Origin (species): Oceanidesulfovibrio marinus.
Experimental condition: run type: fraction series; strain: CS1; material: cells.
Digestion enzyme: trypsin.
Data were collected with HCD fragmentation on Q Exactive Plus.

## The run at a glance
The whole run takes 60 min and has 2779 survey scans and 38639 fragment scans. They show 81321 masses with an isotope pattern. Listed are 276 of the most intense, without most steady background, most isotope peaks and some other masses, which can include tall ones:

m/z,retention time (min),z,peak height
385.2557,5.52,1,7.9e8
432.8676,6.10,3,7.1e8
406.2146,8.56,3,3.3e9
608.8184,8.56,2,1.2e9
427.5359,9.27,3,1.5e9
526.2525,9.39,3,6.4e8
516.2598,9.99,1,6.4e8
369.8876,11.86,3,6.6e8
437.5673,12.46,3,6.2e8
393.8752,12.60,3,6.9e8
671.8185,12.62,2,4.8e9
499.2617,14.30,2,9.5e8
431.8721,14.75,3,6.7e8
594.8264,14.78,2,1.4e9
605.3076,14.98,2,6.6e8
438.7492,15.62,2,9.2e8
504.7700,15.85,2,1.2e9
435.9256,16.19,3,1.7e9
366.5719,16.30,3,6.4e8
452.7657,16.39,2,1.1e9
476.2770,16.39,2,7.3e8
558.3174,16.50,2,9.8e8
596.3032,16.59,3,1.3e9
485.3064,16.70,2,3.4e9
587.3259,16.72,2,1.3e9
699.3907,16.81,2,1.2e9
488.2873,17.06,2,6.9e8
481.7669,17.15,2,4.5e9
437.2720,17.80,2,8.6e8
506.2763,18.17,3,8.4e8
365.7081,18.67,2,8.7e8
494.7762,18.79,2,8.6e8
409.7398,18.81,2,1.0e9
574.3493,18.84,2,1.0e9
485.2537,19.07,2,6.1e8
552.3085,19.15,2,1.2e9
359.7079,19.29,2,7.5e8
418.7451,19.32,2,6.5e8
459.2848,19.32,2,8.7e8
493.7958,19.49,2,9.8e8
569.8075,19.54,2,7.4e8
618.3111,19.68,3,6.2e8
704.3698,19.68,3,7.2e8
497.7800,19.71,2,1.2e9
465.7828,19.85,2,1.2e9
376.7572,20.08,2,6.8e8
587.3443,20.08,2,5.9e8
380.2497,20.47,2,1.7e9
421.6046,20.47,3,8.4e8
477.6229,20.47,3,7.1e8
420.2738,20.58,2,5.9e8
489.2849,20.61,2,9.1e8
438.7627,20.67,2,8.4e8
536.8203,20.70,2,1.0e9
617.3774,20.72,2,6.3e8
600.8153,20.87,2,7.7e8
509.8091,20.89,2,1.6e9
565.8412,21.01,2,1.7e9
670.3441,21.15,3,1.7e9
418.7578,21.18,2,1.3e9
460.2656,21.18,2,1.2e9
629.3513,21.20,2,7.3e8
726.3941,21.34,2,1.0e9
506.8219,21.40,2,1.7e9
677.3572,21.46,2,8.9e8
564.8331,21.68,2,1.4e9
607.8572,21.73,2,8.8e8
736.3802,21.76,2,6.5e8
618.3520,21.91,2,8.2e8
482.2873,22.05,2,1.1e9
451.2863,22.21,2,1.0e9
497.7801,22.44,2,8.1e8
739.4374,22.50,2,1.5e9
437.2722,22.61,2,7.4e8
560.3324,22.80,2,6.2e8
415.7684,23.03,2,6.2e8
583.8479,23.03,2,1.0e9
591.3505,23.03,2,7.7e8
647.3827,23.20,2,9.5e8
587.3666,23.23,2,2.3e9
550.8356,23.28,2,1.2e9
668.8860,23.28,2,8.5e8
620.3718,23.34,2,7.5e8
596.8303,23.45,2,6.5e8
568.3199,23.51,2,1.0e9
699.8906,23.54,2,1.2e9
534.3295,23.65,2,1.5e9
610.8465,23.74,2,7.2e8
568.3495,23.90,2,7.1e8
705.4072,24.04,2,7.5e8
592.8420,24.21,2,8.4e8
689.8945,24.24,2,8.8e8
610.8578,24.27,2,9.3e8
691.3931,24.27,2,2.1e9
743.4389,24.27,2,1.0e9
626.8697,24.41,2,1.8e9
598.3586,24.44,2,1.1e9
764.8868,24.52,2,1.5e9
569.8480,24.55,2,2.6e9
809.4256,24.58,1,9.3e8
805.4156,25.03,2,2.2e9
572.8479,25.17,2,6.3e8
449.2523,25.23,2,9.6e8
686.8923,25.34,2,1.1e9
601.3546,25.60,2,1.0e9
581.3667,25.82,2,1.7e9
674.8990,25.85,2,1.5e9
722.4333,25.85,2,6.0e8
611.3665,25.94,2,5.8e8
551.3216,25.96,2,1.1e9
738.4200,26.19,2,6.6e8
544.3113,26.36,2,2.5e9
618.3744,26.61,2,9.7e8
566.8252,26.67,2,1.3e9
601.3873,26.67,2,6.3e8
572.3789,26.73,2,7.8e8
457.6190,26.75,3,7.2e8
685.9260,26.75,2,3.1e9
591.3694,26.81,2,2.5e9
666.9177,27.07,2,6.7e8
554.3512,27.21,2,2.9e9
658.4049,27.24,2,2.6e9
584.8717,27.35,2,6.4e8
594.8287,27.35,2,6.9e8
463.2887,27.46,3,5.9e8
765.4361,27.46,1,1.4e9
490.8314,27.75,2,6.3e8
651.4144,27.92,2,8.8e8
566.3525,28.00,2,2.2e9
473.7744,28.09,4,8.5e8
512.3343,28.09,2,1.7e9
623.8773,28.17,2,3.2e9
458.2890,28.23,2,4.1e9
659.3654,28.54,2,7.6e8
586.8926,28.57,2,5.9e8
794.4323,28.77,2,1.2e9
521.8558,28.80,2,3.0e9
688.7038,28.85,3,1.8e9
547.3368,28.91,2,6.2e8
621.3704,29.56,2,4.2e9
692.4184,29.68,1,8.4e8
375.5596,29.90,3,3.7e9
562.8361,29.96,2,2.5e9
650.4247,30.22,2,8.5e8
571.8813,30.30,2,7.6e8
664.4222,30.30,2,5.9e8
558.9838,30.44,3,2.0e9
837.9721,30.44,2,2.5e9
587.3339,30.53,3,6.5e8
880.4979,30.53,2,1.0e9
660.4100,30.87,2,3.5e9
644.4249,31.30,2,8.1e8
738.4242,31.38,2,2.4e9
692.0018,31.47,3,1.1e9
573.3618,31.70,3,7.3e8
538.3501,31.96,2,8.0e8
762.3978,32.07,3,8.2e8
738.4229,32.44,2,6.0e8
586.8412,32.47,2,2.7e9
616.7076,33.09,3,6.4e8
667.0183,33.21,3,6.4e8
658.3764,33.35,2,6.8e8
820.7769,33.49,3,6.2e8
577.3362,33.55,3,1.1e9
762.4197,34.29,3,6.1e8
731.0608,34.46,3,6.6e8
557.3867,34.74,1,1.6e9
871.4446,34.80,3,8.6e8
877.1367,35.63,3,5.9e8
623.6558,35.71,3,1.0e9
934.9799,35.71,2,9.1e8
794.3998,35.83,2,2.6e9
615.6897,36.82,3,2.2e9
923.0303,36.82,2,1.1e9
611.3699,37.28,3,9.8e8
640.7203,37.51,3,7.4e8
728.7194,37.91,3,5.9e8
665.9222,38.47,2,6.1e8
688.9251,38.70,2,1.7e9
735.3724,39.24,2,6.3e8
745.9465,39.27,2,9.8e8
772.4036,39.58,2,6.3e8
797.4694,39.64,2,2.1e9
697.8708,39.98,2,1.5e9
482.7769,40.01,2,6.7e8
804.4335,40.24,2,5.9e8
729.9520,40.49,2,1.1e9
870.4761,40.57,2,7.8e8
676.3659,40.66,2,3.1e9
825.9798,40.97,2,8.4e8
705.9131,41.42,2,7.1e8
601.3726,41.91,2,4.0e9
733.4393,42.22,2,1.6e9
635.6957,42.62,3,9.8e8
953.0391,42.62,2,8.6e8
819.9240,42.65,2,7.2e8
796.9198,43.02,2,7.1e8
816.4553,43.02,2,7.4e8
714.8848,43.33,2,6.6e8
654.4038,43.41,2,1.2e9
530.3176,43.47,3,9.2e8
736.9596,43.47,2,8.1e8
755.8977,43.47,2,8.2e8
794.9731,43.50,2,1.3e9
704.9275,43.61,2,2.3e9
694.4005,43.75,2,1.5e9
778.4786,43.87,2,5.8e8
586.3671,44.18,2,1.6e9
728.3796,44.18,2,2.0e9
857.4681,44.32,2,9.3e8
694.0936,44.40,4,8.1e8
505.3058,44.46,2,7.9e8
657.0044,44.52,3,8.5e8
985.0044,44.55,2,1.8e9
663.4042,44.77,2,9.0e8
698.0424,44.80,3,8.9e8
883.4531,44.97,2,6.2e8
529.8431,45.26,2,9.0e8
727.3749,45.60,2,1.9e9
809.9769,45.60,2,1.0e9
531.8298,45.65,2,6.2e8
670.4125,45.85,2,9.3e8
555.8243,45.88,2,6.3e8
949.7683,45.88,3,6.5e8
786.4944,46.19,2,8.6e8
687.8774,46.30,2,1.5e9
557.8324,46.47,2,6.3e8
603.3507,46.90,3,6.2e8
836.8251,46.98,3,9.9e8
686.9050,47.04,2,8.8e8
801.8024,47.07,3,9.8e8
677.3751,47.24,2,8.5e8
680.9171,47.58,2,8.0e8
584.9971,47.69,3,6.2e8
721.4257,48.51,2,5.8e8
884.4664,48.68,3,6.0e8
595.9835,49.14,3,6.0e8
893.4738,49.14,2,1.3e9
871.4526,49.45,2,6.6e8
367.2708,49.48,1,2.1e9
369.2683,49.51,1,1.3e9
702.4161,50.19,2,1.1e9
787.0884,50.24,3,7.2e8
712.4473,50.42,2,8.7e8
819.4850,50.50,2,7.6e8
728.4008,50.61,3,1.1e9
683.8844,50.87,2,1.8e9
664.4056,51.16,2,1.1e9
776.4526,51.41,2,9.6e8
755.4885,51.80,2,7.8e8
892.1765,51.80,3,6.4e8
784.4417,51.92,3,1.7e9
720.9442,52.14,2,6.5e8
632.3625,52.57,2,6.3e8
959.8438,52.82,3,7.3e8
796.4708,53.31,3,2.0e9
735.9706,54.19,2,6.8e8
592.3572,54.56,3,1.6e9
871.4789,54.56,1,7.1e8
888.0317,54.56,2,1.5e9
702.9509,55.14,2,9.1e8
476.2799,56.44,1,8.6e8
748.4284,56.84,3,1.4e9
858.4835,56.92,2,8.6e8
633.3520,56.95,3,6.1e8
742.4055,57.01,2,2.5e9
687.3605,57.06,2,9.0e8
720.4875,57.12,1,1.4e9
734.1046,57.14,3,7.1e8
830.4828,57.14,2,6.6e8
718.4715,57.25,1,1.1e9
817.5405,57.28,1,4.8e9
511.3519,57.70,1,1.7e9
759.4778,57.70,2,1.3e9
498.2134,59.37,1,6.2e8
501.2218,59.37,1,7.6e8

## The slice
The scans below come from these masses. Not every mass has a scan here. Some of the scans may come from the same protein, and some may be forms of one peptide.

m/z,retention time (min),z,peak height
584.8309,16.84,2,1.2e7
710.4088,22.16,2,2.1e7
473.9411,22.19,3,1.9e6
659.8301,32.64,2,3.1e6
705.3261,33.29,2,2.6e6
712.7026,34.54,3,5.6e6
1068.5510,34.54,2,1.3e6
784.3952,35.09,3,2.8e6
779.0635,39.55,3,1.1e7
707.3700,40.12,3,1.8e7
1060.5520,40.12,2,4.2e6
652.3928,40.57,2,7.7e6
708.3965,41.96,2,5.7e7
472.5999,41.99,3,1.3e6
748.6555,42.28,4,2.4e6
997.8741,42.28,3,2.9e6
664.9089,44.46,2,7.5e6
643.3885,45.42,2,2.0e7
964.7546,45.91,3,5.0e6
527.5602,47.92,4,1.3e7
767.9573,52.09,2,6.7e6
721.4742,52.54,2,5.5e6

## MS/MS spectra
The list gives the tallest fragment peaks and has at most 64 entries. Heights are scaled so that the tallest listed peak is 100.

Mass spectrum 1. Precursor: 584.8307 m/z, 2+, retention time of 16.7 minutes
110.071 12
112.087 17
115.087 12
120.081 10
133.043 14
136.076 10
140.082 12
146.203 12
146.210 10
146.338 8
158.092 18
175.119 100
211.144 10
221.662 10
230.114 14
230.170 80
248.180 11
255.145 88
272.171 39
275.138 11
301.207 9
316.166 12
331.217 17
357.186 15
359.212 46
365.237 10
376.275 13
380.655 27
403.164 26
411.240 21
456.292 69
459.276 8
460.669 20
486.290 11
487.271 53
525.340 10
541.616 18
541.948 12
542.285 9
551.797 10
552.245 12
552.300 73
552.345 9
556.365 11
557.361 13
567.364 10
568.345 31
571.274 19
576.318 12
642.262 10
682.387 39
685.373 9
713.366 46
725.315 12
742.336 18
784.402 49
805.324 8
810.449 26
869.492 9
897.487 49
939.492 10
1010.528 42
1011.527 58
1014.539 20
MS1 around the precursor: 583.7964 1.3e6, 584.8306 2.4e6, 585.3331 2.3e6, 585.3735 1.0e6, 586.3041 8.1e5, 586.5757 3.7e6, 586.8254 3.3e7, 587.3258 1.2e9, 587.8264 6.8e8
Peaks accounted for: 175.119 is y1 | 255.145 is y2-NH3 | 230.170 is whole tag | 456.292 is y4 | 487.271 is b2 | 897.487 is b6 | 784.402 is b5 | 713.366 is b4 | 359.212 is b1 | 682.387 is y6 | 272.171 is y2 | 810.449 is y7 | 158.092 is y1-NH3 | 112.087 is imm R-NH3 | 331.217 is a1 | 576.318 is precursor-NH3²⁺ | 211.144 is int(LP) | 869.492 is a6 | 685.373 is a4 | 459.276 is a2
First choice: [+229.1629]-EQPEALPR - very strong
From: Mechanosensitive ion channel (E8L03_16900, A0ABX6NLC2)

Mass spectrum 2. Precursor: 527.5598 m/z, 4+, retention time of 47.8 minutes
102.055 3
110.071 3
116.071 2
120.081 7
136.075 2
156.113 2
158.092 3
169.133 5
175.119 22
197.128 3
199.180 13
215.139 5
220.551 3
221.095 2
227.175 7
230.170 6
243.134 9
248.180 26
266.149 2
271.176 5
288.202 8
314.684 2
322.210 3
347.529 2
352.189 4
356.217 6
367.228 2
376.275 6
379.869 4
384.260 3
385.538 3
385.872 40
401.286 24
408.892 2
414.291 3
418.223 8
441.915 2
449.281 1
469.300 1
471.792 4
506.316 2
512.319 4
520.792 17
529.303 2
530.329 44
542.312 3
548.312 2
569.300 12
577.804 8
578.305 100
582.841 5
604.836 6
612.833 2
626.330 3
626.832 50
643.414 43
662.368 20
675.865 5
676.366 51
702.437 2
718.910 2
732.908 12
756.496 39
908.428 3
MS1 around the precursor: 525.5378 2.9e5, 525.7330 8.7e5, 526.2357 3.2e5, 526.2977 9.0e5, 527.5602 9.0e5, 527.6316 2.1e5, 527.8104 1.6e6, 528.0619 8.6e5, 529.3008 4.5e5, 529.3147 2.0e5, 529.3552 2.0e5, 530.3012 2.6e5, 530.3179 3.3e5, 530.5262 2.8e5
Peaks accounted for: -
First choice: unassigned

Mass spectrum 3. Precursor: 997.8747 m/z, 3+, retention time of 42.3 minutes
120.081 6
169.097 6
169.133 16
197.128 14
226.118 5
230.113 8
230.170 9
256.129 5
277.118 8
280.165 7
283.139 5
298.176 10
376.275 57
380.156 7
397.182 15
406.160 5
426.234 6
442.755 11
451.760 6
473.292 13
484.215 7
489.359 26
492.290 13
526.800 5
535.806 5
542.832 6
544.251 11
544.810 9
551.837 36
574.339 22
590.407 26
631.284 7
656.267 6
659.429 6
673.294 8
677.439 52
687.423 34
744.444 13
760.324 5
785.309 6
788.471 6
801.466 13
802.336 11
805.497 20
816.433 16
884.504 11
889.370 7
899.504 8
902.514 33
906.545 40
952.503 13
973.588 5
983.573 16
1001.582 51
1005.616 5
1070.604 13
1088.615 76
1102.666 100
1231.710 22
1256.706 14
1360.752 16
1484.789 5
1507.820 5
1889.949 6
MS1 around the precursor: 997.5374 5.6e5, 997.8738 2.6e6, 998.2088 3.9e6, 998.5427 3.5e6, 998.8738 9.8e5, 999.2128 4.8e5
Peaks accounted for: 1102.666 is y8 | 1088.615 is b10 | 376.275 is y1 | 677.439 is y4 | 1001.582 is b9 | 906.545 is y6 | 551.837 is y8²⁺ | 687.423 is b5 | 902.514 is b8 | 590.407 is y3 | 489.359 is y2 | 574.339 is b4 | 1231.710 is y9 | 805.497 is y5 | 983.573 is b9-H2O | 169.133 is int(PV-CO) | 1360.752 is y10 | 397.182 is int(PAGGN) | 1256.706 is b12 | 197.128 is int(PV) | 952.503 is y16²⁺ | 473.292 is b3 | 744.444 is b6 | 801.466 is b7 | 1070.604 is b10-H2O | 544.251 is int(PAGGNF) | 884.504 is b8-H2O | 298.176 is int(PVT) | 230.170 is whole tag | 277.118 is int(FE) | 230.113 is int(TQ) | 280.165 is int(PVT-H2O) | 542.832 is y8-H2O²⁺ | 120.081 is imm F | 426.234 is int(PVTQ) | 659.429 is y4-H2O | 1889.949 is b18 | 169.097 is int(PA) | 788.471 is y5-NH3 | 226.118 is int(PAG) | 1507.820 is y11 | 1005.616 is y7 | 406.160 is int(FEE) | 1484.789 is b15 | 973.588 is a9 | 256.129 is int(SPA) | 283.139 is int(PAGG)
First choice: [+229.1629]-GSVTIGGTVSPAGGNFEEPVTQSTLK[+229.1629] - very strong
From: V-type ATP synthase alpha chain (atpA, A0ABX6NM12)

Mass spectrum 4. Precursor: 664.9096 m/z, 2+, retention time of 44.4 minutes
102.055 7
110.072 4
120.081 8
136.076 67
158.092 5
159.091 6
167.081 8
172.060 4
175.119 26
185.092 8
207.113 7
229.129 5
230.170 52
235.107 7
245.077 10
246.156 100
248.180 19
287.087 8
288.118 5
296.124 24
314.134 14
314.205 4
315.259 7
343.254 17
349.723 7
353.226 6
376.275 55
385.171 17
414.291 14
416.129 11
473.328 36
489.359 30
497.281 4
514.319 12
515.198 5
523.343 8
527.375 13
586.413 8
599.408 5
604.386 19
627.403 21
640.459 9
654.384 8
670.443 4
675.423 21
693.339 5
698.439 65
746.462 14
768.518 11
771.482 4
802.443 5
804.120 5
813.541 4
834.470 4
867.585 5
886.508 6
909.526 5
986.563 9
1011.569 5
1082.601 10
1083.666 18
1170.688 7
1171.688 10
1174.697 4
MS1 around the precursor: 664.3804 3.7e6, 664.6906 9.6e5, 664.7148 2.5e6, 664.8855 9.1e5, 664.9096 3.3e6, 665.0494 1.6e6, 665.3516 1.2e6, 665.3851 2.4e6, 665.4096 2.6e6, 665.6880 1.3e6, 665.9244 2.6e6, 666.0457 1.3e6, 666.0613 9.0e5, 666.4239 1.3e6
Peaks accounted for: 246.156 is y2 | 230.170 is whole tag | 175.119 is y1 | 1083.666 is b8 | 343.254 is b1 | 414.291 is b2 | 527.375 is b3 | 768.518 is b5 | 986.563 is y9 | 640.459 is b4 | 315.259 is a1 | 158.092 is y1-NH3 | 802.443 is y7 | 867.585 is b6 | 229.129 is y2-NH3 | 288.118 is int(TDA)
First choice: [+229.1629]-LAILQVTDAR - very strong
From: Mechanosensitive ion channel (E8L03_16900, A0ABX6NLC2)

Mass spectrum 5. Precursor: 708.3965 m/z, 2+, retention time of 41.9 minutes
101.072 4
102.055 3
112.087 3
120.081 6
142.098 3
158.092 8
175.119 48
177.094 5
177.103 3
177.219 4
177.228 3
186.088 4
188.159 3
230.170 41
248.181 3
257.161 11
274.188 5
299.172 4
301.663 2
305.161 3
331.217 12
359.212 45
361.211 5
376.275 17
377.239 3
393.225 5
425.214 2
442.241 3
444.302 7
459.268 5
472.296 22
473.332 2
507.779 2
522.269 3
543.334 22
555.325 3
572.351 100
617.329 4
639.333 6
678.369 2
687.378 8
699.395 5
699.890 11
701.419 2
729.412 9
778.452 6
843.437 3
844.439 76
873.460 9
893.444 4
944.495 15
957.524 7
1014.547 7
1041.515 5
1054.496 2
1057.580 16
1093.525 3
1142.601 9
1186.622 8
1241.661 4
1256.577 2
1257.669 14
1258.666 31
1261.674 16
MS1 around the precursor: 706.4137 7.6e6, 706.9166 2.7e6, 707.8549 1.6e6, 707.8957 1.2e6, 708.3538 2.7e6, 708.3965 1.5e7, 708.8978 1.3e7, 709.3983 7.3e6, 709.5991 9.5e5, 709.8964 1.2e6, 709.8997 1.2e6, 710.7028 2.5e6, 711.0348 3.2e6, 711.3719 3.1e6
Peaks accounted for: 572.351 is y5 | 844.439 is b5 | 175.119 is y1 | 359.212 is b1 | 230.170 is whole tag | 472.296 is b2 | 543.334 is b3 | 1057.580 is y9 | 944.495 is y8 | 331.217 is a1 | 257.161 is y2-NH3 | 873.460 is y7 | 729.412 is b4 | 1142.601 is b8 | 687.378 is y6 | 158.092 is y1-NH3 | 444.302 is a2 | 957.524 is b6 | 1014.547 is b7 | 699.395 is precursor-H2O²⁺ | 459.268 is y4 | 274.188 is y2 | 299.172 is int(LGQ) | 186.088 is int(GQ) | 101.072 is imm Q | 1241.661 is b9 | 112.087 is imm R-NH3 | 555.325 is y5-NH3 | 102.055 is imm E | 442.241 is y4-NH3 | 701.419 is a4
First choice: [+229.1629]-EIAWDLGQVR - very strong
From: NADH-quinone oxidoreductase (nuoG, A0ABX6NFY8)
Probably mixed in: [+229.1629]-MANAFEEAFR (2+, m/z 707.85): 393.225 is y3 | 522.269 is y4 | 617.329 is b4 | 893.444 is b6 | 1054.496 is y9 | 1093.525 is b8

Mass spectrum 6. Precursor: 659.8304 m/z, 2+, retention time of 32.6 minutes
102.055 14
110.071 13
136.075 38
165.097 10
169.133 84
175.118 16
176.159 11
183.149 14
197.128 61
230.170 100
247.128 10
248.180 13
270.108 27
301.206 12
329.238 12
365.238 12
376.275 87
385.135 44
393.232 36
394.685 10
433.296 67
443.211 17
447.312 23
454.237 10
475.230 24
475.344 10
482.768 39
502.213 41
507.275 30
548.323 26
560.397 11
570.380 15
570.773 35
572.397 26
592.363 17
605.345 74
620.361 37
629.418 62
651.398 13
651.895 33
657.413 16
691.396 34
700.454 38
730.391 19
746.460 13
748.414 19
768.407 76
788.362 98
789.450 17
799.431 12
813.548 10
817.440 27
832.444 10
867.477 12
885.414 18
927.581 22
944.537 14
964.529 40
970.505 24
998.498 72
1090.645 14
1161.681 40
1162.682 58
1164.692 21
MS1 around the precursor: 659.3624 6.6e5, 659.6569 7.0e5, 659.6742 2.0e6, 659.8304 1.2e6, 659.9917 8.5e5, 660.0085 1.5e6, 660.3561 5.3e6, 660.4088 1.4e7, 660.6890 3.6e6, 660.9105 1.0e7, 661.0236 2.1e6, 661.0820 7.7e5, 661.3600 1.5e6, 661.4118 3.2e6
Peaks accounted for: 230.170 is whole tag | 502.213 is y5 | 817.440 is b6 | 789.450 is a6 | 657.413 is b5 | 570.380 is b4 | 329.238 is b1 | 799.431 is b6-H2O
First choice: [+229.1629]-VLGASC[+57.0215]PGDDV - strong
From: NADH-quinone oxidoreductase (nuoG, A0ABX6NFY8)
Probably mixed in: [+229.1629]-YNLAGPVK[+229.1629] (2+, m/z 660.41): 376.275 is y1 | 475.344 is y2 | 507.275 is b2 | 572.397 is y3 | 620.361 is b3 | 629.418 is y4 | 691.396 is b4 | 700.454 is y5 | 748.414 is b5 | 927.581 is y7 | 944.537 is b7

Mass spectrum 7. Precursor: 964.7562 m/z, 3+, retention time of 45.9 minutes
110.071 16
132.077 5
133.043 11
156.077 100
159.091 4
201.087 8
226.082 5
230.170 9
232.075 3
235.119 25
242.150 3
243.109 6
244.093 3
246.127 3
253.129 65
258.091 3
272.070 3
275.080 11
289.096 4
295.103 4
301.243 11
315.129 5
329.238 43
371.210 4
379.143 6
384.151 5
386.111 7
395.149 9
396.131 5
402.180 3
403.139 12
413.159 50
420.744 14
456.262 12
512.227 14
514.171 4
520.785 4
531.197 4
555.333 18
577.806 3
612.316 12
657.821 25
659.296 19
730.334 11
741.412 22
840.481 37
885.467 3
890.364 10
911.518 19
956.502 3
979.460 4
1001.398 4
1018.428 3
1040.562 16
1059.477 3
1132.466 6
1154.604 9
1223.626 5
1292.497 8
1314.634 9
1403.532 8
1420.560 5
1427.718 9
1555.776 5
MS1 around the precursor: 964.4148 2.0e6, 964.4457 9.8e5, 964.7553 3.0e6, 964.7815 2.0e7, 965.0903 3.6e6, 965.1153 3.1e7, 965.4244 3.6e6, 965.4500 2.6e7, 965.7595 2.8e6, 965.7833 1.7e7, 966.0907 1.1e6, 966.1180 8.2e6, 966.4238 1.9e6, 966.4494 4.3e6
Peaks accounted for: -
First choice: unknown

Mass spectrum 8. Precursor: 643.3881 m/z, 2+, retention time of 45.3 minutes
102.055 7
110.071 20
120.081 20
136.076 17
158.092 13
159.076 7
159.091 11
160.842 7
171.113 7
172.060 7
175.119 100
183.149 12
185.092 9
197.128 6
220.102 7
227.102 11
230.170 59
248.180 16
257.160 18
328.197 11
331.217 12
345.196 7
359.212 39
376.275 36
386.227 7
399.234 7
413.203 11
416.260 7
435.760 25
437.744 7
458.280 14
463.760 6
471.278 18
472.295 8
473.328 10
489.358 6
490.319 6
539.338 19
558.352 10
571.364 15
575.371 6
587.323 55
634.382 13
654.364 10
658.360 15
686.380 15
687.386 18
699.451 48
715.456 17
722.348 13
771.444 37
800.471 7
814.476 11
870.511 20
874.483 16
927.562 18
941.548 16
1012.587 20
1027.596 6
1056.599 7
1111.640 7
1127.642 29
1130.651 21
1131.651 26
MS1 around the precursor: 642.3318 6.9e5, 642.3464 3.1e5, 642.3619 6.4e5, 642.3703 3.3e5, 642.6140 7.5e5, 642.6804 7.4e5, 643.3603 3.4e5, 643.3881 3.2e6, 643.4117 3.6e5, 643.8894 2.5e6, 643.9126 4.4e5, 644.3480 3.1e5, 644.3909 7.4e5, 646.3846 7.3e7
Peaks accounted for: 175.119 is y1 | 230.170 is whole tag | 587.323 is b3 | 699.451 is y7 | 359.212 is b1 | 771.444 is b5 | 870.511 is b6 | 1012.587 is b8 | 927.562 is y9 | 257.160 is y2-NH3 | 941.548 is b7 | 658.360 is b4 | 634.382 is precursor-H2O²⁺ | 158.092 is y1-NH3 | 331.217 is a1 | 328.197 is y3-NH3 | 814.476 is y8 | 472.295 is b2 | 399.234 is y4-NH3 | 102.055 is imm E | 416.260 is y4 | 171.113 is int(VA)
First choice: [+229.1629]-ELDALVAAVR - very strong
From: Biotin synthase (bioB, A0ABX6NMF4)

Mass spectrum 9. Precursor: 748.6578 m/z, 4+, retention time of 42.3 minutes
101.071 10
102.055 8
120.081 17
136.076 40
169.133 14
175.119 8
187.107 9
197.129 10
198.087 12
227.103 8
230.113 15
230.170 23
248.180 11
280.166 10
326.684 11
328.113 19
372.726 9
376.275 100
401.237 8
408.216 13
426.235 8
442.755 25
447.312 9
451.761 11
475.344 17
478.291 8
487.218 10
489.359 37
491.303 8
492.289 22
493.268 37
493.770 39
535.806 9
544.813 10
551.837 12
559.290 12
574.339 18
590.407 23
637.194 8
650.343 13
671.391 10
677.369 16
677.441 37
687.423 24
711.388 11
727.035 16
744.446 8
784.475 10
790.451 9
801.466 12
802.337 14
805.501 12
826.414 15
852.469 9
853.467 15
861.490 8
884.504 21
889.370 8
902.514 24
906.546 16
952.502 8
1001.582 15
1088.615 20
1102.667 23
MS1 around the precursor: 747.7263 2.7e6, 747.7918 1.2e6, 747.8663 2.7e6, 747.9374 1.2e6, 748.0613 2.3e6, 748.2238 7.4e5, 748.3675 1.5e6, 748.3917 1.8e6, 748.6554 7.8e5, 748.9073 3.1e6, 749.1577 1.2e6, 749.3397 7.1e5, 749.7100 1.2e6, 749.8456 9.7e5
Same neutral mass as scan 3, at another charge and at about the same time. The peaks in common include that scan's y2, y3, y4, y5, y6, y8, y8²⁺ and y16²⁺.
Peaks accounted for: 376.275 is y1 | 677.441 is y4 | 489.359 is y2 | 902.514 is b8 | 687.423 is b5 | 590.407 is y3 | 1102.667 is y8 | 230.170 is whole tag | 884.504 is b8-H2O | 1088.615 is b10 | 574.339 is b4 | 120.081 is imm F | 906.546 is y6 | 230.113 is int(TQ) | 1001.582 is b9 | 169.133 is int(PV-CO) | 551.837 is y8²⁺ | 805.501 is y5 | 801.466 is b7 | 101.071 is imm Q | 197.129 is int(PV) | 187.107 is int(SV) | 952.502 is y16²⁺ | 401.237 is int(SVTI) | 102.055 is imm E | 744.446 is b6 | 227.103 is int(EP) | 426.235 is int(PVTQ)
First choice: [+229.1629]-GSVTIGGTVSPAGGNFEEPVTQSTLK[+229.1629] - very strong
From: V-type ATP synthase alpha chain (atpA, A0ABX6NM12)

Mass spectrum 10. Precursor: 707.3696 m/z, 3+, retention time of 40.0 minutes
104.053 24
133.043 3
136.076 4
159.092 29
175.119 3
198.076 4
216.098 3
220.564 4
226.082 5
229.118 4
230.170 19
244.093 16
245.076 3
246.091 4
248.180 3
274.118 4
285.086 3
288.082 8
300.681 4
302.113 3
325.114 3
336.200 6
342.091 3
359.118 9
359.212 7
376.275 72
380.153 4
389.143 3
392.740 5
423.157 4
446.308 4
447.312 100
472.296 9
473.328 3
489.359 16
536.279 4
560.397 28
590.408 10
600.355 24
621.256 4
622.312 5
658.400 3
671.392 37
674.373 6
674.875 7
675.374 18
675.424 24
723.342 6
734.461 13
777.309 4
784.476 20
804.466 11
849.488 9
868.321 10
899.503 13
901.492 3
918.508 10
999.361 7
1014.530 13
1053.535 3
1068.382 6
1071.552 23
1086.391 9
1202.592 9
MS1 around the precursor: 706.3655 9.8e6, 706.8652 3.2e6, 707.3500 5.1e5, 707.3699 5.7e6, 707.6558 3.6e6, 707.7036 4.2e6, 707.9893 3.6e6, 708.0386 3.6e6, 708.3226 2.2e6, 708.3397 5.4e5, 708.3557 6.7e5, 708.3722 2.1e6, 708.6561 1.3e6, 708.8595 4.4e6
Peaks accounted for: 447.312 is y2 | 376.275 is y1 | 671.392 is b4 | 560.397 is y3 | 600.355 is b3 | 104.053 is imm M | 675.424 is y4 | 1071.552 is b8 | 784.476 is b5 | 230.170 is whole tag | 244.093 is int(NE) | 899.503 is b6 | 1014.530 is b7 | 804.466 is y5 | 918.508 is y6 | 359.118 is int(NED) | 1202.592 is b9 | 472.296 is b2 | 288.082 is int(DDG) | 359.212 is b1 | 226.082 is int(NE-H2O) | 229.118 is int(LD) | 246.091 is int(MN) | 245.076 is int(ED) | 216.098 is int(NE-CO) | 1053.535 is b8-H2O | 658.400 is y4-NH3
First choice: [+229.1629]-ELQALDDGMNEDIAK[+229.1629] - very strong
From: NADH-quinone oxidoreductase (nuoG, A0ABX6NFY8)

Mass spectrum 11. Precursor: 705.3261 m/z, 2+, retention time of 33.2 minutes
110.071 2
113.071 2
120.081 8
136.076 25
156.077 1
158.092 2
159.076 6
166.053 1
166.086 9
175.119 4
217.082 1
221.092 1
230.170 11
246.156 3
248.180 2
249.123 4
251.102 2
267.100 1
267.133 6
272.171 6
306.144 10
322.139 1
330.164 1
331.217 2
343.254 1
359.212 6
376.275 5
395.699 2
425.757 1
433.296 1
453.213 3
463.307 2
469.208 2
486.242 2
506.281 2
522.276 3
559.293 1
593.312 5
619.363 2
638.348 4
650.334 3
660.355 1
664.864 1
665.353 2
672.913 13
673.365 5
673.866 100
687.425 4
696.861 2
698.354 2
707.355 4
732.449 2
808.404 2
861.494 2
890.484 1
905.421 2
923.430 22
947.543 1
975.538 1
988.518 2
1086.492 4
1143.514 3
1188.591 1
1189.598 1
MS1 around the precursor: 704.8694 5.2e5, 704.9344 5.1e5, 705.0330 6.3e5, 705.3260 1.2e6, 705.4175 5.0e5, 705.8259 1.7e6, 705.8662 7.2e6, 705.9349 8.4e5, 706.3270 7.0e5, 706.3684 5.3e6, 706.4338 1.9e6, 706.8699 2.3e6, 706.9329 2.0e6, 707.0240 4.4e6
Peaks accounted for: 136.076 is imm Y | 923.430 is b7 | 230.170 is whole tag | 306.144 is y3-H2O | 166.086 is y1 | 120.081 is imm F | 359.212 is b1 | 267.133 is y2 | 593.312 is b3 | 249.123 is y2-H2O | 1086.492 is b8 | 707.355 is b5 | 650.334 is b4 | 522.276 is b2 | 1143.514 is b9 | 808.404 is b6 | 331.217 is a1 | 905.421 is b7-H2O | 469.208 is y4-H2O | 322.139 is int(YGT)
First choice: [+229.1629]-EYAGGTDYGTF - very strong
From: NADH-quinone oxidoreductase (nuoG, A0ABX6NFY8)

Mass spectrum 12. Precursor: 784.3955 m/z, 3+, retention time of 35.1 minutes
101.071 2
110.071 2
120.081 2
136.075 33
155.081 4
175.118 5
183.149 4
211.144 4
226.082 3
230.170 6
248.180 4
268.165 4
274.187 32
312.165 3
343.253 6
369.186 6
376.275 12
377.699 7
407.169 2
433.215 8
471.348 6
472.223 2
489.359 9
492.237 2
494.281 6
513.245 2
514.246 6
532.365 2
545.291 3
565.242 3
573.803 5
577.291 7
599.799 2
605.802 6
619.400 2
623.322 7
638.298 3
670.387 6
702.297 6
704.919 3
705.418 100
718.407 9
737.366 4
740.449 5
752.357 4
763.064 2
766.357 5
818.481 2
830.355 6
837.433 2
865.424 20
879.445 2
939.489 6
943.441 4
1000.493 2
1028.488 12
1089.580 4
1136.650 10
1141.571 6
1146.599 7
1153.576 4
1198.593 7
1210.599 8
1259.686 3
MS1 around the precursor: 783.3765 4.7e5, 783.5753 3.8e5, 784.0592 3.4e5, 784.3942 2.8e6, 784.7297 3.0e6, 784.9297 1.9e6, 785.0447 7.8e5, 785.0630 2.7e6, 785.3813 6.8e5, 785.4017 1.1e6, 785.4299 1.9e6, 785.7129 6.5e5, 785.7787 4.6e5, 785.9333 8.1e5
Peaks accounted for: 136.075 is imm Y | 865.424 is b5 | 1028.488 is b6 | 1210.599 is y10 | 1146.599 is y10-CH4SO | 577.291 is y9²⁺ | 1198.593 is b8 | 623.322 is b3 | 830.355 is y6 | 230.170 is whole tag | 494.281 is b2 | 605.802 is y10²⁺ | 1141.571 is b7 | 702.297 is y5 | 766.357 is y6-CH4SO | 175.118 is y1 | 573.803 is y10-CH4SO²⁺ | 737.366 is b4 | 1153.576 is y9 | 1089.580 is y9-CH4SO | 268.165 is int(LGP) | 943.441 is y7 | 638.298 is y5-CH4SO | 1259.686 is y11-CH4SO | 545.291 is y9-CH4SO²⁺ | 565.242 is y4 | 763.064 is precursor-CH4SO³⁺ | 101.071 is imm Q | 1000.493 is a6 | 879.445 is y7-CH4SO | 837.433 is a5 | 407.169 is y6-NH3²⁺ | 472.223 is y7²⁺ | 110.071 is imm H
First choice: [+229.1629]-TYENQYLGPLIQHEM[+15.9949]NR - very strong
From: NADH-quinone oxidoreductase (nuoG, A0ABX6NFY8)

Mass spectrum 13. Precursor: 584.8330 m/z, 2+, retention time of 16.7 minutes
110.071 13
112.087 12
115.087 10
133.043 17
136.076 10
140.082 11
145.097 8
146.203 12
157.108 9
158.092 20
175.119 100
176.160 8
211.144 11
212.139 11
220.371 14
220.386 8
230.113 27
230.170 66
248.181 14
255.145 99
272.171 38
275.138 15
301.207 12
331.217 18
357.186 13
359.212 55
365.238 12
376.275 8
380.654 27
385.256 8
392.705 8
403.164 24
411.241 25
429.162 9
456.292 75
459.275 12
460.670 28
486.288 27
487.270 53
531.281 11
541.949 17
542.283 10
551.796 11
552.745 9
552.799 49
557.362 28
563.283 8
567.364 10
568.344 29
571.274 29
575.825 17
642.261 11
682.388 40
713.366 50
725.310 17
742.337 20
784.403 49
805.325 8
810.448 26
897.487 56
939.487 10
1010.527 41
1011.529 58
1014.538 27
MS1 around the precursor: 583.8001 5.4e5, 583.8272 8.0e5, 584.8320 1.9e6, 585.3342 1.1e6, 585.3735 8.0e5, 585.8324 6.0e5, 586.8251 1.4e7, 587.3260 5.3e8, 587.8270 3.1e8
Same precursor as scan 1 and at about the same time. Shared peaks include that scan's b4, b5, b6, y1, y2, y4, y6 and y7.
Peaks accounted for: 175.119 is y1 | 255.145 is y2-NH3 | 456.292 is y4 | 230.170 is whole tag | 897.487 is b6 | 359.212 is b1 | 487.270 is b2 | 713.366 is b4 | 784.403 is b5 | 682.388 is y6 | 272.171 is y2 | 810.448 is y7 | 158.092 is y1-NH3 | 331.217 is a1 | 575.825 is precursor-H2O²⁺ | 459.275 is a2 | 112.087 is imm R-NH3 | 211.144 is int(LP) | 157.108 is y1-H2O | 385.256 is y3
First choice: [+229.1629]-EQPEALPR - very strong
From: Mechanosensitive ion channel (E8L03_16900, A0ABX6NLC2)

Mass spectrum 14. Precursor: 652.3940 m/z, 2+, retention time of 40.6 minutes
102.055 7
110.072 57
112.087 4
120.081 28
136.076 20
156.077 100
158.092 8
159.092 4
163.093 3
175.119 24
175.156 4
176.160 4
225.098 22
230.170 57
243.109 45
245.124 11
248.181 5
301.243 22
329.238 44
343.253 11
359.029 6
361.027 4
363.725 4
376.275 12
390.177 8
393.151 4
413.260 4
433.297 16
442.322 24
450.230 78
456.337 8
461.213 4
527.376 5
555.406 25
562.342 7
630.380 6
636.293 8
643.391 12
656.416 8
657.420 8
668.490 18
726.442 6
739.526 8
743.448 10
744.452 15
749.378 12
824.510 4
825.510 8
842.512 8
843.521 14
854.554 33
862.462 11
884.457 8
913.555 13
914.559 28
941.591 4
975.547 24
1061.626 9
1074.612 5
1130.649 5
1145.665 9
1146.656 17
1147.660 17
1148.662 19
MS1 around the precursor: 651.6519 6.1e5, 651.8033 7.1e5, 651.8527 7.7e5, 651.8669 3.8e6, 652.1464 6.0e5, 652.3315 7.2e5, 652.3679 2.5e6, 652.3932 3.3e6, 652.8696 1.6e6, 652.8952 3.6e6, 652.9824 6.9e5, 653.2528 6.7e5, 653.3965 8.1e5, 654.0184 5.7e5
Peaks accounted for: 450.230 is y4 | 230.170 is whole tag | 329.238 is b1 | 854.554 is b6 | 555.406 is b3 | 442.322 is b2 | 175.119 is y1 | 975.547 is y9 | 301.243 is a1 | 668.490 is b4 | 749.378 is y7 | 643.391 is precursor-H2O²⁺ | 862.462 is y8 | 245.124 is y2-NH3 | 636.293 is y6 | 158.092 is y1-NH3 | 739.526 is b5 | 112.087 is imm R-NH3 | 941.591 is b7
First choice: [+229.1629]-VLLLADSTSR - very strong
From: V-type ATP synthase alpha chain (atpA, A0ABX6NM12)

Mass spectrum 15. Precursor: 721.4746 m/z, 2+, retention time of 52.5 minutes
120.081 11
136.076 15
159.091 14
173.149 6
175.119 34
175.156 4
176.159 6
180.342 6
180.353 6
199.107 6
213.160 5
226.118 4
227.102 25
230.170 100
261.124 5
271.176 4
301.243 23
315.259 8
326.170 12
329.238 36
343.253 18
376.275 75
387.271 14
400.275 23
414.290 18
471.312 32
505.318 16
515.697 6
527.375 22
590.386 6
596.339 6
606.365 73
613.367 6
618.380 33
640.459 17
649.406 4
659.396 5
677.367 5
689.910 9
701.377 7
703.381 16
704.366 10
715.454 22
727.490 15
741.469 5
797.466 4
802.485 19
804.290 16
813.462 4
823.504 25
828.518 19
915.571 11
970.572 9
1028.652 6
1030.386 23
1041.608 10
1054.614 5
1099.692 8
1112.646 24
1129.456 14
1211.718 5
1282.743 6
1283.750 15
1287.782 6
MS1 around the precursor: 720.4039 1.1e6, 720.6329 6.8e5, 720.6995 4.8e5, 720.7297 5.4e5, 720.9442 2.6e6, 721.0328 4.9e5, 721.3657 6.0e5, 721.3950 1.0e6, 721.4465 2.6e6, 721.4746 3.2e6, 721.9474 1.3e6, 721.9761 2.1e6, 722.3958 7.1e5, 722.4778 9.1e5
Peaks accounted for: 230.170 is whole tag | 376.275 is y1 | 715.454 is y4 | 527.375 is b3 | 802.485 is y5 | 414.290 is b2 | 343.253 is b1 | 640.459 is b4 | 505.318 is y2 | 727.490 is b5 | 915.571 is y6 | 315.259 is a1 | 1099.692 is y8 | 1028.652 is y7
First choice: [+229.1629]-LALLSPLEK[+229.1629] - very strong
From: Glycosyltransferase RgtA/B/C/D-like domain-containing protein (E8L03_05510, A0ABX6NCT6)

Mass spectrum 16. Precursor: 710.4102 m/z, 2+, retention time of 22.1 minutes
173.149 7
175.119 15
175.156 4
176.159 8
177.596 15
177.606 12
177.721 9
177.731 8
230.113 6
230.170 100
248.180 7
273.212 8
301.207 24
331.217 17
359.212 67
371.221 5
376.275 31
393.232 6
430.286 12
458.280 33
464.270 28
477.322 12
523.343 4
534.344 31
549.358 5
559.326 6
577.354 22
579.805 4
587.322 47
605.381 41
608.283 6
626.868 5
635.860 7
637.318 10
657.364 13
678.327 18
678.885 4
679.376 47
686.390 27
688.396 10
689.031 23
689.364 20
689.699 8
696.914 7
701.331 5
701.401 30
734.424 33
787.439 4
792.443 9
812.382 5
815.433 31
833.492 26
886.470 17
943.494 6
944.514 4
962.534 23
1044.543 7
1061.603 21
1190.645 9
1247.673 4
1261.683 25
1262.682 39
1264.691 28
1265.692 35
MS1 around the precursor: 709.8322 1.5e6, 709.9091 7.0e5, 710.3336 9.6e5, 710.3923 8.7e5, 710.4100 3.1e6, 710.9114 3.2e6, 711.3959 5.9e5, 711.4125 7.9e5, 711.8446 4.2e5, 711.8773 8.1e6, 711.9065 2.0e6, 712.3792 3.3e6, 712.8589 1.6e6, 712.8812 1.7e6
Peaks accounted for: 230.170 is whole tag | 359.212 is b1 | 587.322 is b3 | 605.381 is y4 | 734.424 is y5 | 458.280 is b2 | 534.344 is y3 | 376.275 is y1 | 815.433 is b5 | 701.401 is precursor-H2O²⁺ | 686.390 is b4 | 833.492 is y6 | 962.534 is y7 | 1061.603 is y8 | 331.217 is a1 | 886.470 is b6 | 430.286 is a2 | 477.322 is y2 | 1044.543 is b8 | 559.326 is a3 | 943.494 is b7 | 230.113 is int(AGT) | 787.439 is a5
First choice: [+229.1629]-EVEVEAGTK[+229.1629] - very strong
From: NADH-quinone oxidoreductase (nuoG, A0ABX6NFY8)

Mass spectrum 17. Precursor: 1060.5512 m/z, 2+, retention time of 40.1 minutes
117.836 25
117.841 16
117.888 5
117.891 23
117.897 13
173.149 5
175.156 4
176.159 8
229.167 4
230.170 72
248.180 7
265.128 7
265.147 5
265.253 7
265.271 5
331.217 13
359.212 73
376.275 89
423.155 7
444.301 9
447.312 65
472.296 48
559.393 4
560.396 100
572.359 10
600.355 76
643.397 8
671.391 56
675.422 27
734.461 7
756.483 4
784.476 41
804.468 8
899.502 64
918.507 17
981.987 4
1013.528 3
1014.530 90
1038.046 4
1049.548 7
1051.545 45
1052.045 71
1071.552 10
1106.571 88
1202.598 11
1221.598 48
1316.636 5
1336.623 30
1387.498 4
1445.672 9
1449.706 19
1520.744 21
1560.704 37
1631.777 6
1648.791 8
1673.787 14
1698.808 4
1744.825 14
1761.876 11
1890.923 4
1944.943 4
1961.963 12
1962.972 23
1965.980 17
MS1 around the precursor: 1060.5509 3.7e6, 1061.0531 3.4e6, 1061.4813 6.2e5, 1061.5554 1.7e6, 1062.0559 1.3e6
Same neutral mass as scan 10, in a different charge state and at about the same time. Recurring here: scan 10's b8, b9, y1, y2, y3, y4, y5 and y6.
Peaks accounted for: 560.396 is y3 | 1014.530 is b7 | 376.275 is y1 | 1106.571 is y8 | 600.355 is b3 | 359.212 is b1 | 230.170 is whole tag | 1052.045 is precursor-NH3²⁺ | 447.312 is y2 | 899.502 is b6 | 671.391 is b4 | 1221.598 is y9 | 472.296 is b2 | 1051.545 is precursor-H2O²⁺ | 784.476 is b5 | 1560.704 is b12 | 1336.623 is y10 | 675.422 is y4 | 1520.744 is y12 | 1449.706 is y11 | 918.507 is y6 | 1673.787 is b13 | 1744.825 is b14 | 331.217 is a1 | 1761.876 is y14 | 1202.598 is b9 | 1071.552 is b8 | 572.359 is a3 | 444.301 is a2 | 1445.672 is b11 | 804.468 is y5 | 1648.791 is y13 | 643.397 is a4 | 1049.548 is y7 | 1631.777 is y13-NH3 | 1316.636 is b10 | 756.483 is a5
First choice: [+229.1629]-ELQALDDGMNEDIAK[+229.1629] - very strong
From: NADH-quinone oxidoreductase (nuoG, A0ABX6NFY8)

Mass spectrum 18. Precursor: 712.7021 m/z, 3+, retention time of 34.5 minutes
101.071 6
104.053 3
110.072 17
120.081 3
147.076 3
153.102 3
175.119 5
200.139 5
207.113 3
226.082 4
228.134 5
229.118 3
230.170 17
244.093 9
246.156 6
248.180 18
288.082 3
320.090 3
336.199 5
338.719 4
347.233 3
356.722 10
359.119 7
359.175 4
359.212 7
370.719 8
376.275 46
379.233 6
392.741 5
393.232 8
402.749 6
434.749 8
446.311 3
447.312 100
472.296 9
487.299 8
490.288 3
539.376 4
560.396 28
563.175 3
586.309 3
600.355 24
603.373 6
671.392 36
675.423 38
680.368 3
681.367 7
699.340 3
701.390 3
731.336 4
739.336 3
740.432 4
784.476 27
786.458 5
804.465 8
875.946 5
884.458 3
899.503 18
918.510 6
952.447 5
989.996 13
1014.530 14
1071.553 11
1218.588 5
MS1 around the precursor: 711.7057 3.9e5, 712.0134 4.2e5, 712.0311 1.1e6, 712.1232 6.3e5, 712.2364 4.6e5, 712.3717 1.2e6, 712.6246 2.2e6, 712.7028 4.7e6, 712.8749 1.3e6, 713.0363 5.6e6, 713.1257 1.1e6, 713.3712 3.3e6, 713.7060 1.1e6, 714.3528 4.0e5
Compared with scan 17, this peptide measures about 16.00 Da heavier. Shared peaks include that scan's b7, b8, y1, y2, y3, y4, y5 and y6. Shifted by that mass: that scan's b9 to 1218.588.
Peaks accounted for: 447.312 is y2 | 376.275 is y1 | 675.423 is y4 | 671.392 is b4 | 560.396 is y3 | 784.476 is b5 | 600.355 is b3 | 899.503 is b6 | 230.170 is whole tag | 1014.530 is b7 | 1071.553 is b8 | 472.296 is b2 | 244.093 is int(NE) | 804.465 is y5 | 359.212 is b1 | 359.119 is int(NED) | 918.510 is y6 | 101.071 is imm Q | 786.458 is y5-H2O | 1218.588 is b9 | 226.082 is int(NE-H2O) | 288.082 is int(DDG) | 104.053 is imm M | 229.118 is int(LD) | 320.090 is int(DGM[+15.9949])
First choice: [+229.1629]-ELQALDDGM[+15.9949]NEDIAK[+229.1629] - very strong
From: NADH-quinone oxidoreductase (nuoG, A0ABX6NFY8)

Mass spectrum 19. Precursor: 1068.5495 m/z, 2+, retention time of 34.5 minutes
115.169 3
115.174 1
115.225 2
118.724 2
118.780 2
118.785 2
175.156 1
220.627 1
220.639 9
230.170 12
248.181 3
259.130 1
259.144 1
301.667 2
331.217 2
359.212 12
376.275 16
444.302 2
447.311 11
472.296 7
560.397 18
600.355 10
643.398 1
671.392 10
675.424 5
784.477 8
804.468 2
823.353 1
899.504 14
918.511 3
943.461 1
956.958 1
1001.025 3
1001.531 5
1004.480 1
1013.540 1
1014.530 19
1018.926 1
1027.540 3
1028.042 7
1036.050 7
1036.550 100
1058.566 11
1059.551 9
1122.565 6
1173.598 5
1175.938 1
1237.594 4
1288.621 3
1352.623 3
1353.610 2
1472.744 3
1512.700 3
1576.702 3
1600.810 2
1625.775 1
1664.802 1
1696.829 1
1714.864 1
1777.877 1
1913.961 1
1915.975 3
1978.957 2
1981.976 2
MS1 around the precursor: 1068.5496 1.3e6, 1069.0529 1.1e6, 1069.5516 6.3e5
Same neutral mass as scan 18, at another charge and at about the same time. Shared peaks include that scan's b6, b7, y1, y2, y3, y4, y5 and y6.
Peaks accounted for: 1036.550 is precursor-CH4SO²⁺ | 1014.530 is b7 | 560.397 is y3 | 376.275 is y1 | 899.504 is b6 | 359.212 is b1 | 230.170 is whole tag | 1058.566 is y8-CH4SO | 447.311 is y2 | 671.392 is b4 | 600.355 is b3 | 1059.551 is precursor-H2O²⁺ | 784.477 is b5 | 472.296 is b2 | 1122.565 is y8 | 1173.598 is y9-CH4SO | 675.424 is y4 | 1237.594 is y9 | 1512.700 is b12-CH4SO | 918.511 is y6 | 1288.621 is y10-CH4SO | 1576.702 is b12 | 1472.744 is y12-CH4SO | 1352.623 is y10 | 444.302 is a2 | 331.217 is a1 | 804.468 is y5 | 1600.810 is y13-CH4SO | 643.398 is a4 | 1777.877 is y14 | 1696.829 is b14-CH4SO | 1664.802 is y13
First choice: [+229.1629]-ELQALDDGM[+15.9949]NEDIAK[+229.1629] - very strong
From: NADH-quinone oxidoreductase (nuoG, A0ABX6NFY8)

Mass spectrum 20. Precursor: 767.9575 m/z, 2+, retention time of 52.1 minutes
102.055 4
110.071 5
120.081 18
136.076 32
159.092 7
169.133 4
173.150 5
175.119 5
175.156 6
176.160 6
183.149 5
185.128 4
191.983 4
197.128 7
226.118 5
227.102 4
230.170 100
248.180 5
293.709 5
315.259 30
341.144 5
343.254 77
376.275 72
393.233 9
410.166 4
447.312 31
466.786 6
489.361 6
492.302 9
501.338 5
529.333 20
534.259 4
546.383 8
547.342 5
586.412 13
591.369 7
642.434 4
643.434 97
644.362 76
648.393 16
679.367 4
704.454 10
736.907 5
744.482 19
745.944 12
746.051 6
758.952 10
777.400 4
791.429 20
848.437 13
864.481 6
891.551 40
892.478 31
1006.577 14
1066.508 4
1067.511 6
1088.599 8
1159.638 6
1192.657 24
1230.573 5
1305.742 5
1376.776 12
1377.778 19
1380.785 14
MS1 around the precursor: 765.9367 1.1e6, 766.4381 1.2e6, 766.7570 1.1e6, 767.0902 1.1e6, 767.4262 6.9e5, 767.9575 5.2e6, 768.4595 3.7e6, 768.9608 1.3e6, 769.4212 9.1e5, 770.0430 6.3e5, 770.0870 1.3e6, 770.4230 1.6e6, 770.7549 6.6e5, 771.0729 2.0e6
Peaks accounted for: 230.170 is whole tag | 643.434 is y4 | 343.254 is b1 | 644.362 is b3 | 376.275 is y1 | 891.551 is y6 | 447.312 is y2 | 892.478 is b5 | 315.259 is a1 | 1192.657 is y8 | 791.429 is b4 | 529.333 is b2 | 744.482 is y5 | 120.081 is imm F | 1006.577 is y7 | 758.952 is precursor-H2O²⁺ | 546.383 is y3 | 1088.599 is b7 | 159.092 is imm W | 197.128 is int(PV) | 1159.638 is b8 | 864.481 is a5 | 501.338 is a2 | 169.133 is int(PV-CO)
First choice: [+229.1629]-LWDFTPVAK[+229.1629] - very strong
From: V-type ATP synthase alpha chain (atpA, A0ABX6NM12)

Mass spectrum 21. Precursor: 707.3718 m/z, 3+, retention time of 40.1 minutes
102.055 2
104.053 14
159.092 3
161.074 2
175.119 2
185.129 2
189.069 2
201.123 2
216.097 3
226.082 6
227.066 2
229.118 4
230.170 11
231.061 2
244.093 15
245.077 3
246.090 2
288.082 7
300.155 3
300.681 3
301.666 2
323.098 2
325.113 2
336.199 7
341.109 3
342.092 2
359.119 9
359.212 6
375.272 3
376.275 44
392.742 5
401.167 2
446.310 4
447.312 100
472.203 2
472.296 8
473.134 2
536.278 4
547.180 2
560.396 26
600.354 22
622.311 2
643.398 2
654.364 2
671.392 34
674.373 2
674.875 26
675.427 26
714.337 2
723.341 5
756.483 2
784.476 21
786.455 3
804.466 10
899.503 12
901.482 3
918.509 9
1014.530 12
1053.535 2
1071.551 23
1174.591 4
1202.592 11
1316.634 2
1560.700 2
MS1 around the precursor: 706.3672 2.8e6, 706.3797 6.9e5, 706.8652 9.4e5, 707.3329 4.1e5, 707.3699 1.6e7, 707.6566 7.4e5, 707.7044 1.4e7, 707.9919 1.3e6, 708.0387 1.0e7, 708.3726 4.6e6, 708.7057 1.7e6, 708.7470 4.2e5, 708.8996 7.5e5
Same neutral mass as scan 17, in a different charge state and at about the same time. Shared peaks include that scan's b10, b12, y1, y2, y3, y4, y5 and y6.
Peaks accounted for: 447.312 is y2 | 376.275 is y1 | 671.392 is b4 | 560.396 is y3 | 675.427 is y4 | 1071.551 is b8 | 600.354 is b3 | 784.476 is b5 | 244.093 is int(NE) | 104.053 is imm M | 899.503 is b6 | 1014.530 is b7 | 230.170 is whole tag | 1202.592 is b9 | 804.466 is y5 | 918.509 is y6 | 359.119 is int(NED) | 472.296 is b2 | 288.082 is int(DDG) | 359.212 is b1 | 226.082 is int(NE-H2O) | 229.118 is int(LD) | 1174.591 is a9 | 786.455 is y5-H2O | 901.482 is y6-NH3 | 341.109 is int(NED-H2O) | 216.097 is int(NE-CO) | 300.155 is int(ALD) | 245.077 is int(ED) | 643.398 is a4 | 227.066 is int(ED-H2O) | 185.129 is int(AL) | 1316.634 is b10 | 246.090 is int(MN) | 1053.535 is b8-H2O | 201.123 is int(LD-CO) | 472.203 is int(NEDI) | 654.364 is b4-NH3 | 231.061 is int(DD) | 189.069 is int(GM) | 102.055 is imm E | 401.167 is int(LDDG) | 1560.700 is b12 | 756.483 is a5 | 161.074 is int(GM-CO)
First choice: [+229.1629]-ELQALDDGMNEDIAK[+229.1629] - very strong
From: NADH-quinone oxidoreductase (nuoG, A0ABX6NFY8)

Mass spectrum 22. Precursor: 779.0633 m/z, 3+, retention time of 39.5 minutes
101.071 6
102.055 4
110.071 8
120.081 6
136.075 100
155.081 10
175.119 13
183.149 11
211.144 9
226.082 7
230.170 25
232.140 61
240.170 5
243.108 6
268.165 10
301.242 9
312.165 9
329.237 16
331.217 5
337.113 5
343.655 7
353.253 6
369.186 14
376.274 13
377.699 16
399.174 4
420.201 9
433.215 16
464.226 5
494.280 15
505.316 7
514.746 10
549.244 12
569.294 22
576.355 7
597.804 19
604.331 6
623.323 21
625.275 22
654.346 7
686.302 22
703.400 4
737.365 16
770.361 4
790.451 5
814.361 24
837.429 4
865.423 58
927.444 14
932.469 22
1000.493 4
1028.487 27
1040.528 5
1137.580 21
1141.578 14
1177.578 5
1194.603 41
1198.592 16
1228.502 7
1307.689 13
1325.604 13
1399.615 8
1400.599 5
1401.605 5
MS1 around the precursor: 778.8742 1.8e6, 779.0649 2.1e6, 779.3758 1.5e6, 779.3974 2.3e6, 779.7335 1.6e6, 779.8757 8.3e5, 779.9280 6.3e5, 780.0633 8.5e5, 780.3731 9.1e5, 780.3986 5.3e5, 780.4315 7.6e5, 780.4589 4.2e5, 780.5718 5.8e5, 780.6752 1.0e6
Against scan 12, this peptide measures about 16.00 Da lighter. The peaks in common include that scan's b2, b3, b4, b5, b6, b7, b8 and y1. Shifted by that mass, divided by the ion's charge: that scan's y4 to 549.244, y5 to 686.302, y6 to 814.361, y7 to 927.444, y7²⁺ to 464.226.
Peaks accounted for: 136.075 is imm Y | 865.423 is b5 | 1194.603 is y10 | 1028.487 is b6 | 230.170 is whole tag | 814.361 is y6 | 686.302 is y5 | 569.294 is y9²⁺ | 1137.580 is y9 | 623.323 is b3 | 597.804 is y10²⁺ | 737.365 is b4 | 1198.592 is b8 | 494.280 is b2 | 927.444 is y7 | 1141.578 is b7 | 175.119 is y1 | 1307.689 is y11 | 549.244 is y4 | 183.149 is int(PL-CO) | 155.081 is int(GP) | 268.165 is int(LGP) | 420.201 is y3 | 211.144 is int(PL) | 110.071 is imm H | 654.346 is y11²⁺ | 343.655 is y5²⁺ | 101.071 is imm Q | 243.108 is int(NQ) | 1040.528 is y8 | 464.226 is y7²⁺ | 331.217 is b1 | 1177.578 is y10-NH3 | 399.174 is y6-NH3²⁺ | 102.055 is imm E | 837.429 is a5 | 1000.493 is a6
First choice: [+229.1629]-TYENQYLGPLIQHEMNR - very strong
From: NADH-quinone oxidoreductase (nuoG, A0ABX6NFY8)

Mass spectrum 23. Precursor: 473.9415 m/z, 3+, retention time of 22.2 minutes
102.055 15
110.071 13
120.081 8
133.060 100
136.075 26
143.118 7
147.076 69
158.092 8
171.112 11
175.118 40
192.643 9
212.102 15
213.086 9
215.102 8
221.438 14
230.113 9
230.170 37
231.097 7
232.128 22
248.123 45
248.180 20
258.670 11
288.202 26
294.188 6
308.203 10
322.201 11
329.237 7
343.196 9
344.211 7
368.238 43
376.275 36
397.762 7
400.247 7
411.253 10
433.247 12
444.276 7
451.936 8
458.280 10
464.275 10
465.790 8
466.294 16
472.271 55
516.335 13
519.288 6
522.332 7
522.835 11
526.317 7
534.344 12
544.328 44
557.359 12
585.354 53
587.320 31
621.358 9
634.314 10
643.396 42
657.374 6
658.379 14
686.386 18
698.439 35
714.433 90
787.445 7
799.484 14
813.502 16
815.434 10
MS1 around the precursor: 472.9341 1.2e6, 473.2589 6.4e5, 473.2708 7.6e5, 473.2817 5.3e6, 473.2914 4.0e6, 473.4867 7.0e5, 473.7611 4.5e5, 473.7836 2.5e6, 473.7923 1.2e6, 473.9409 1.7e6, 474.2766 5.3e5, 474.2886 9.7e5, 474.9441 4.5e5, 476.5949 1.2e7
Same neutral mass as scan 16, in a different charge state and at about the same time. The peaks in common include scan 16's b2, b3, b4, b5, y1 and y3.
Peaks accounted for: 230.170 is whole tag | 376.275 is y1 | 587.320 is b3 | 686.386 is b4 | 102.055 is imm E | 516.335 is y3-H2O | 534.344 is y3 | 258.670 is y3-H2O²⁺ | 815.434 is b5 | 458.280 is b2 | 294.188 is y4-H2O²⁺
First choice: [+229.1629]-EVEVEAGTK[+229.1629] - strong
From: NADH-quinone oxidoreductase (nuoG, A0ABX6NFY8)

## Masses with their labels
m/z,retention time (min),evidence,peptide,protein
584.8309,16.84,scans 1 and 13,[+229.1629]-EQPEALPR,Mechanosensitive ion channel (A0ABX6NLC2)
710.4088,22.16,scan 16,[+229.1629]-EVEVEAGTK[+229.1629],nuoG
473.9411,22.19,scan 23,[+229.1629]-EVEVEAGTK[+229.1629],nuoG
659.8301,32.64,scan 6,[+229.1629]-VLGASC[+57.0215]PGDDV,nuoG
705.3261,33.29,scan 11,[+229.1629]-EYAGGTDYGTF,nuoG
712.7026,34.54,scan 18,[+229.1629]-ELQALDDGM[+15.9949]NEDIAK[+229.1629],nuoG
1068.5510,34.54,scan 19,[+229.1629]-ELQALDDGM[+15.9949]NEDIAK[+229.1629],nuoG
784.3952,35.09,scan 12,[+229.1629]-TYENQYLGPLIQHEM[+15.9949]NR,nuoG
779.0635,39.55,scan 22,[+229.1629]-TYENQYLGPLIQHEMNR,nuoG
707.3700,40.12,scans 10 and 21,[+229.1629]-ELQALDDGMNEDIAK[+229.1629],nuoG
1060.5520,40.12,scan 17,[+229.1629]-ELQALDDGMNEDIAK[+229.1629],nuoG
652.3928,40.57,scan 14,[+229.1629]-VLLLADSTSR,atpA
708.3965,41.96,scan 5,[+229.1629]-EIAWDLGQVR,nuoG
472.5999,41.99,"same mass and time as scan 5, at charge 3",[+229.1629]-EIAWDLGQVR,nuoG
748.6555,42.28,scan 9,[+229.1629]-GSVTIGGTVSPAGGNFEEPVTQSTLK[+229.1629],atpA
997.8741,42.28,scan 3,[+229.1629]-GSVTIGGTVSPAGGNFEEPVTQSTLK[+229.1629],atpA
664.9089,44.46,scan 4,[+229.1629]-LAILQVTDAR,Mechanosensitive ion channel (A0ABX6NLC2)
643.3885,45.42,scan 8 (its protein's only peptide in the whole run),[+229.1629]-ELDALVAAVR,bioB (rests on one peptide)
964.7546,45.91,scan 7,unassigned,-
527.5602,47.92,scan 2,unassigned,-
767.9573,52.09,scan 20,[+229.1629]-LWDFTPVAK[+229.1629],atpA
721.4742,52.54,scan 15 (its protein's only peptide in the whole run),[+229.1629]-LALLSPLEK[+229.1629],Glycosyltransferase RgtA/B/C/D-like domain-containing protein (A0ABX6NCT6) (rests on one peptide)

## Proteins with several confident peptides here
- Scans 1, 4 and 13: 2 peptides of Mechanosensitive ion channel (E8L03_16900, A0ABX6NLC2). These scans cover residues 291-300 and 336-343 of its 383 residues.
- Scans 3, 9, 14 and 20: 3 peptides of V-type ATP synthase alpha chain (atpA, A0ABX6NM12). These scans cover residues 166-174, 382-391 and 438-463 of its 646 residues.
- Scans 5, 6, 10, 11, 12, 16, 17, 18, 19, 21, 22 and 23: 6 peptides of NADH-quinone oxidoreductase (nuoG, A0ABX6NFY8). These scans cover residues 11-19, 132-148, 161-171, 361-370, 456-470 and 840-850 of its 850 residues.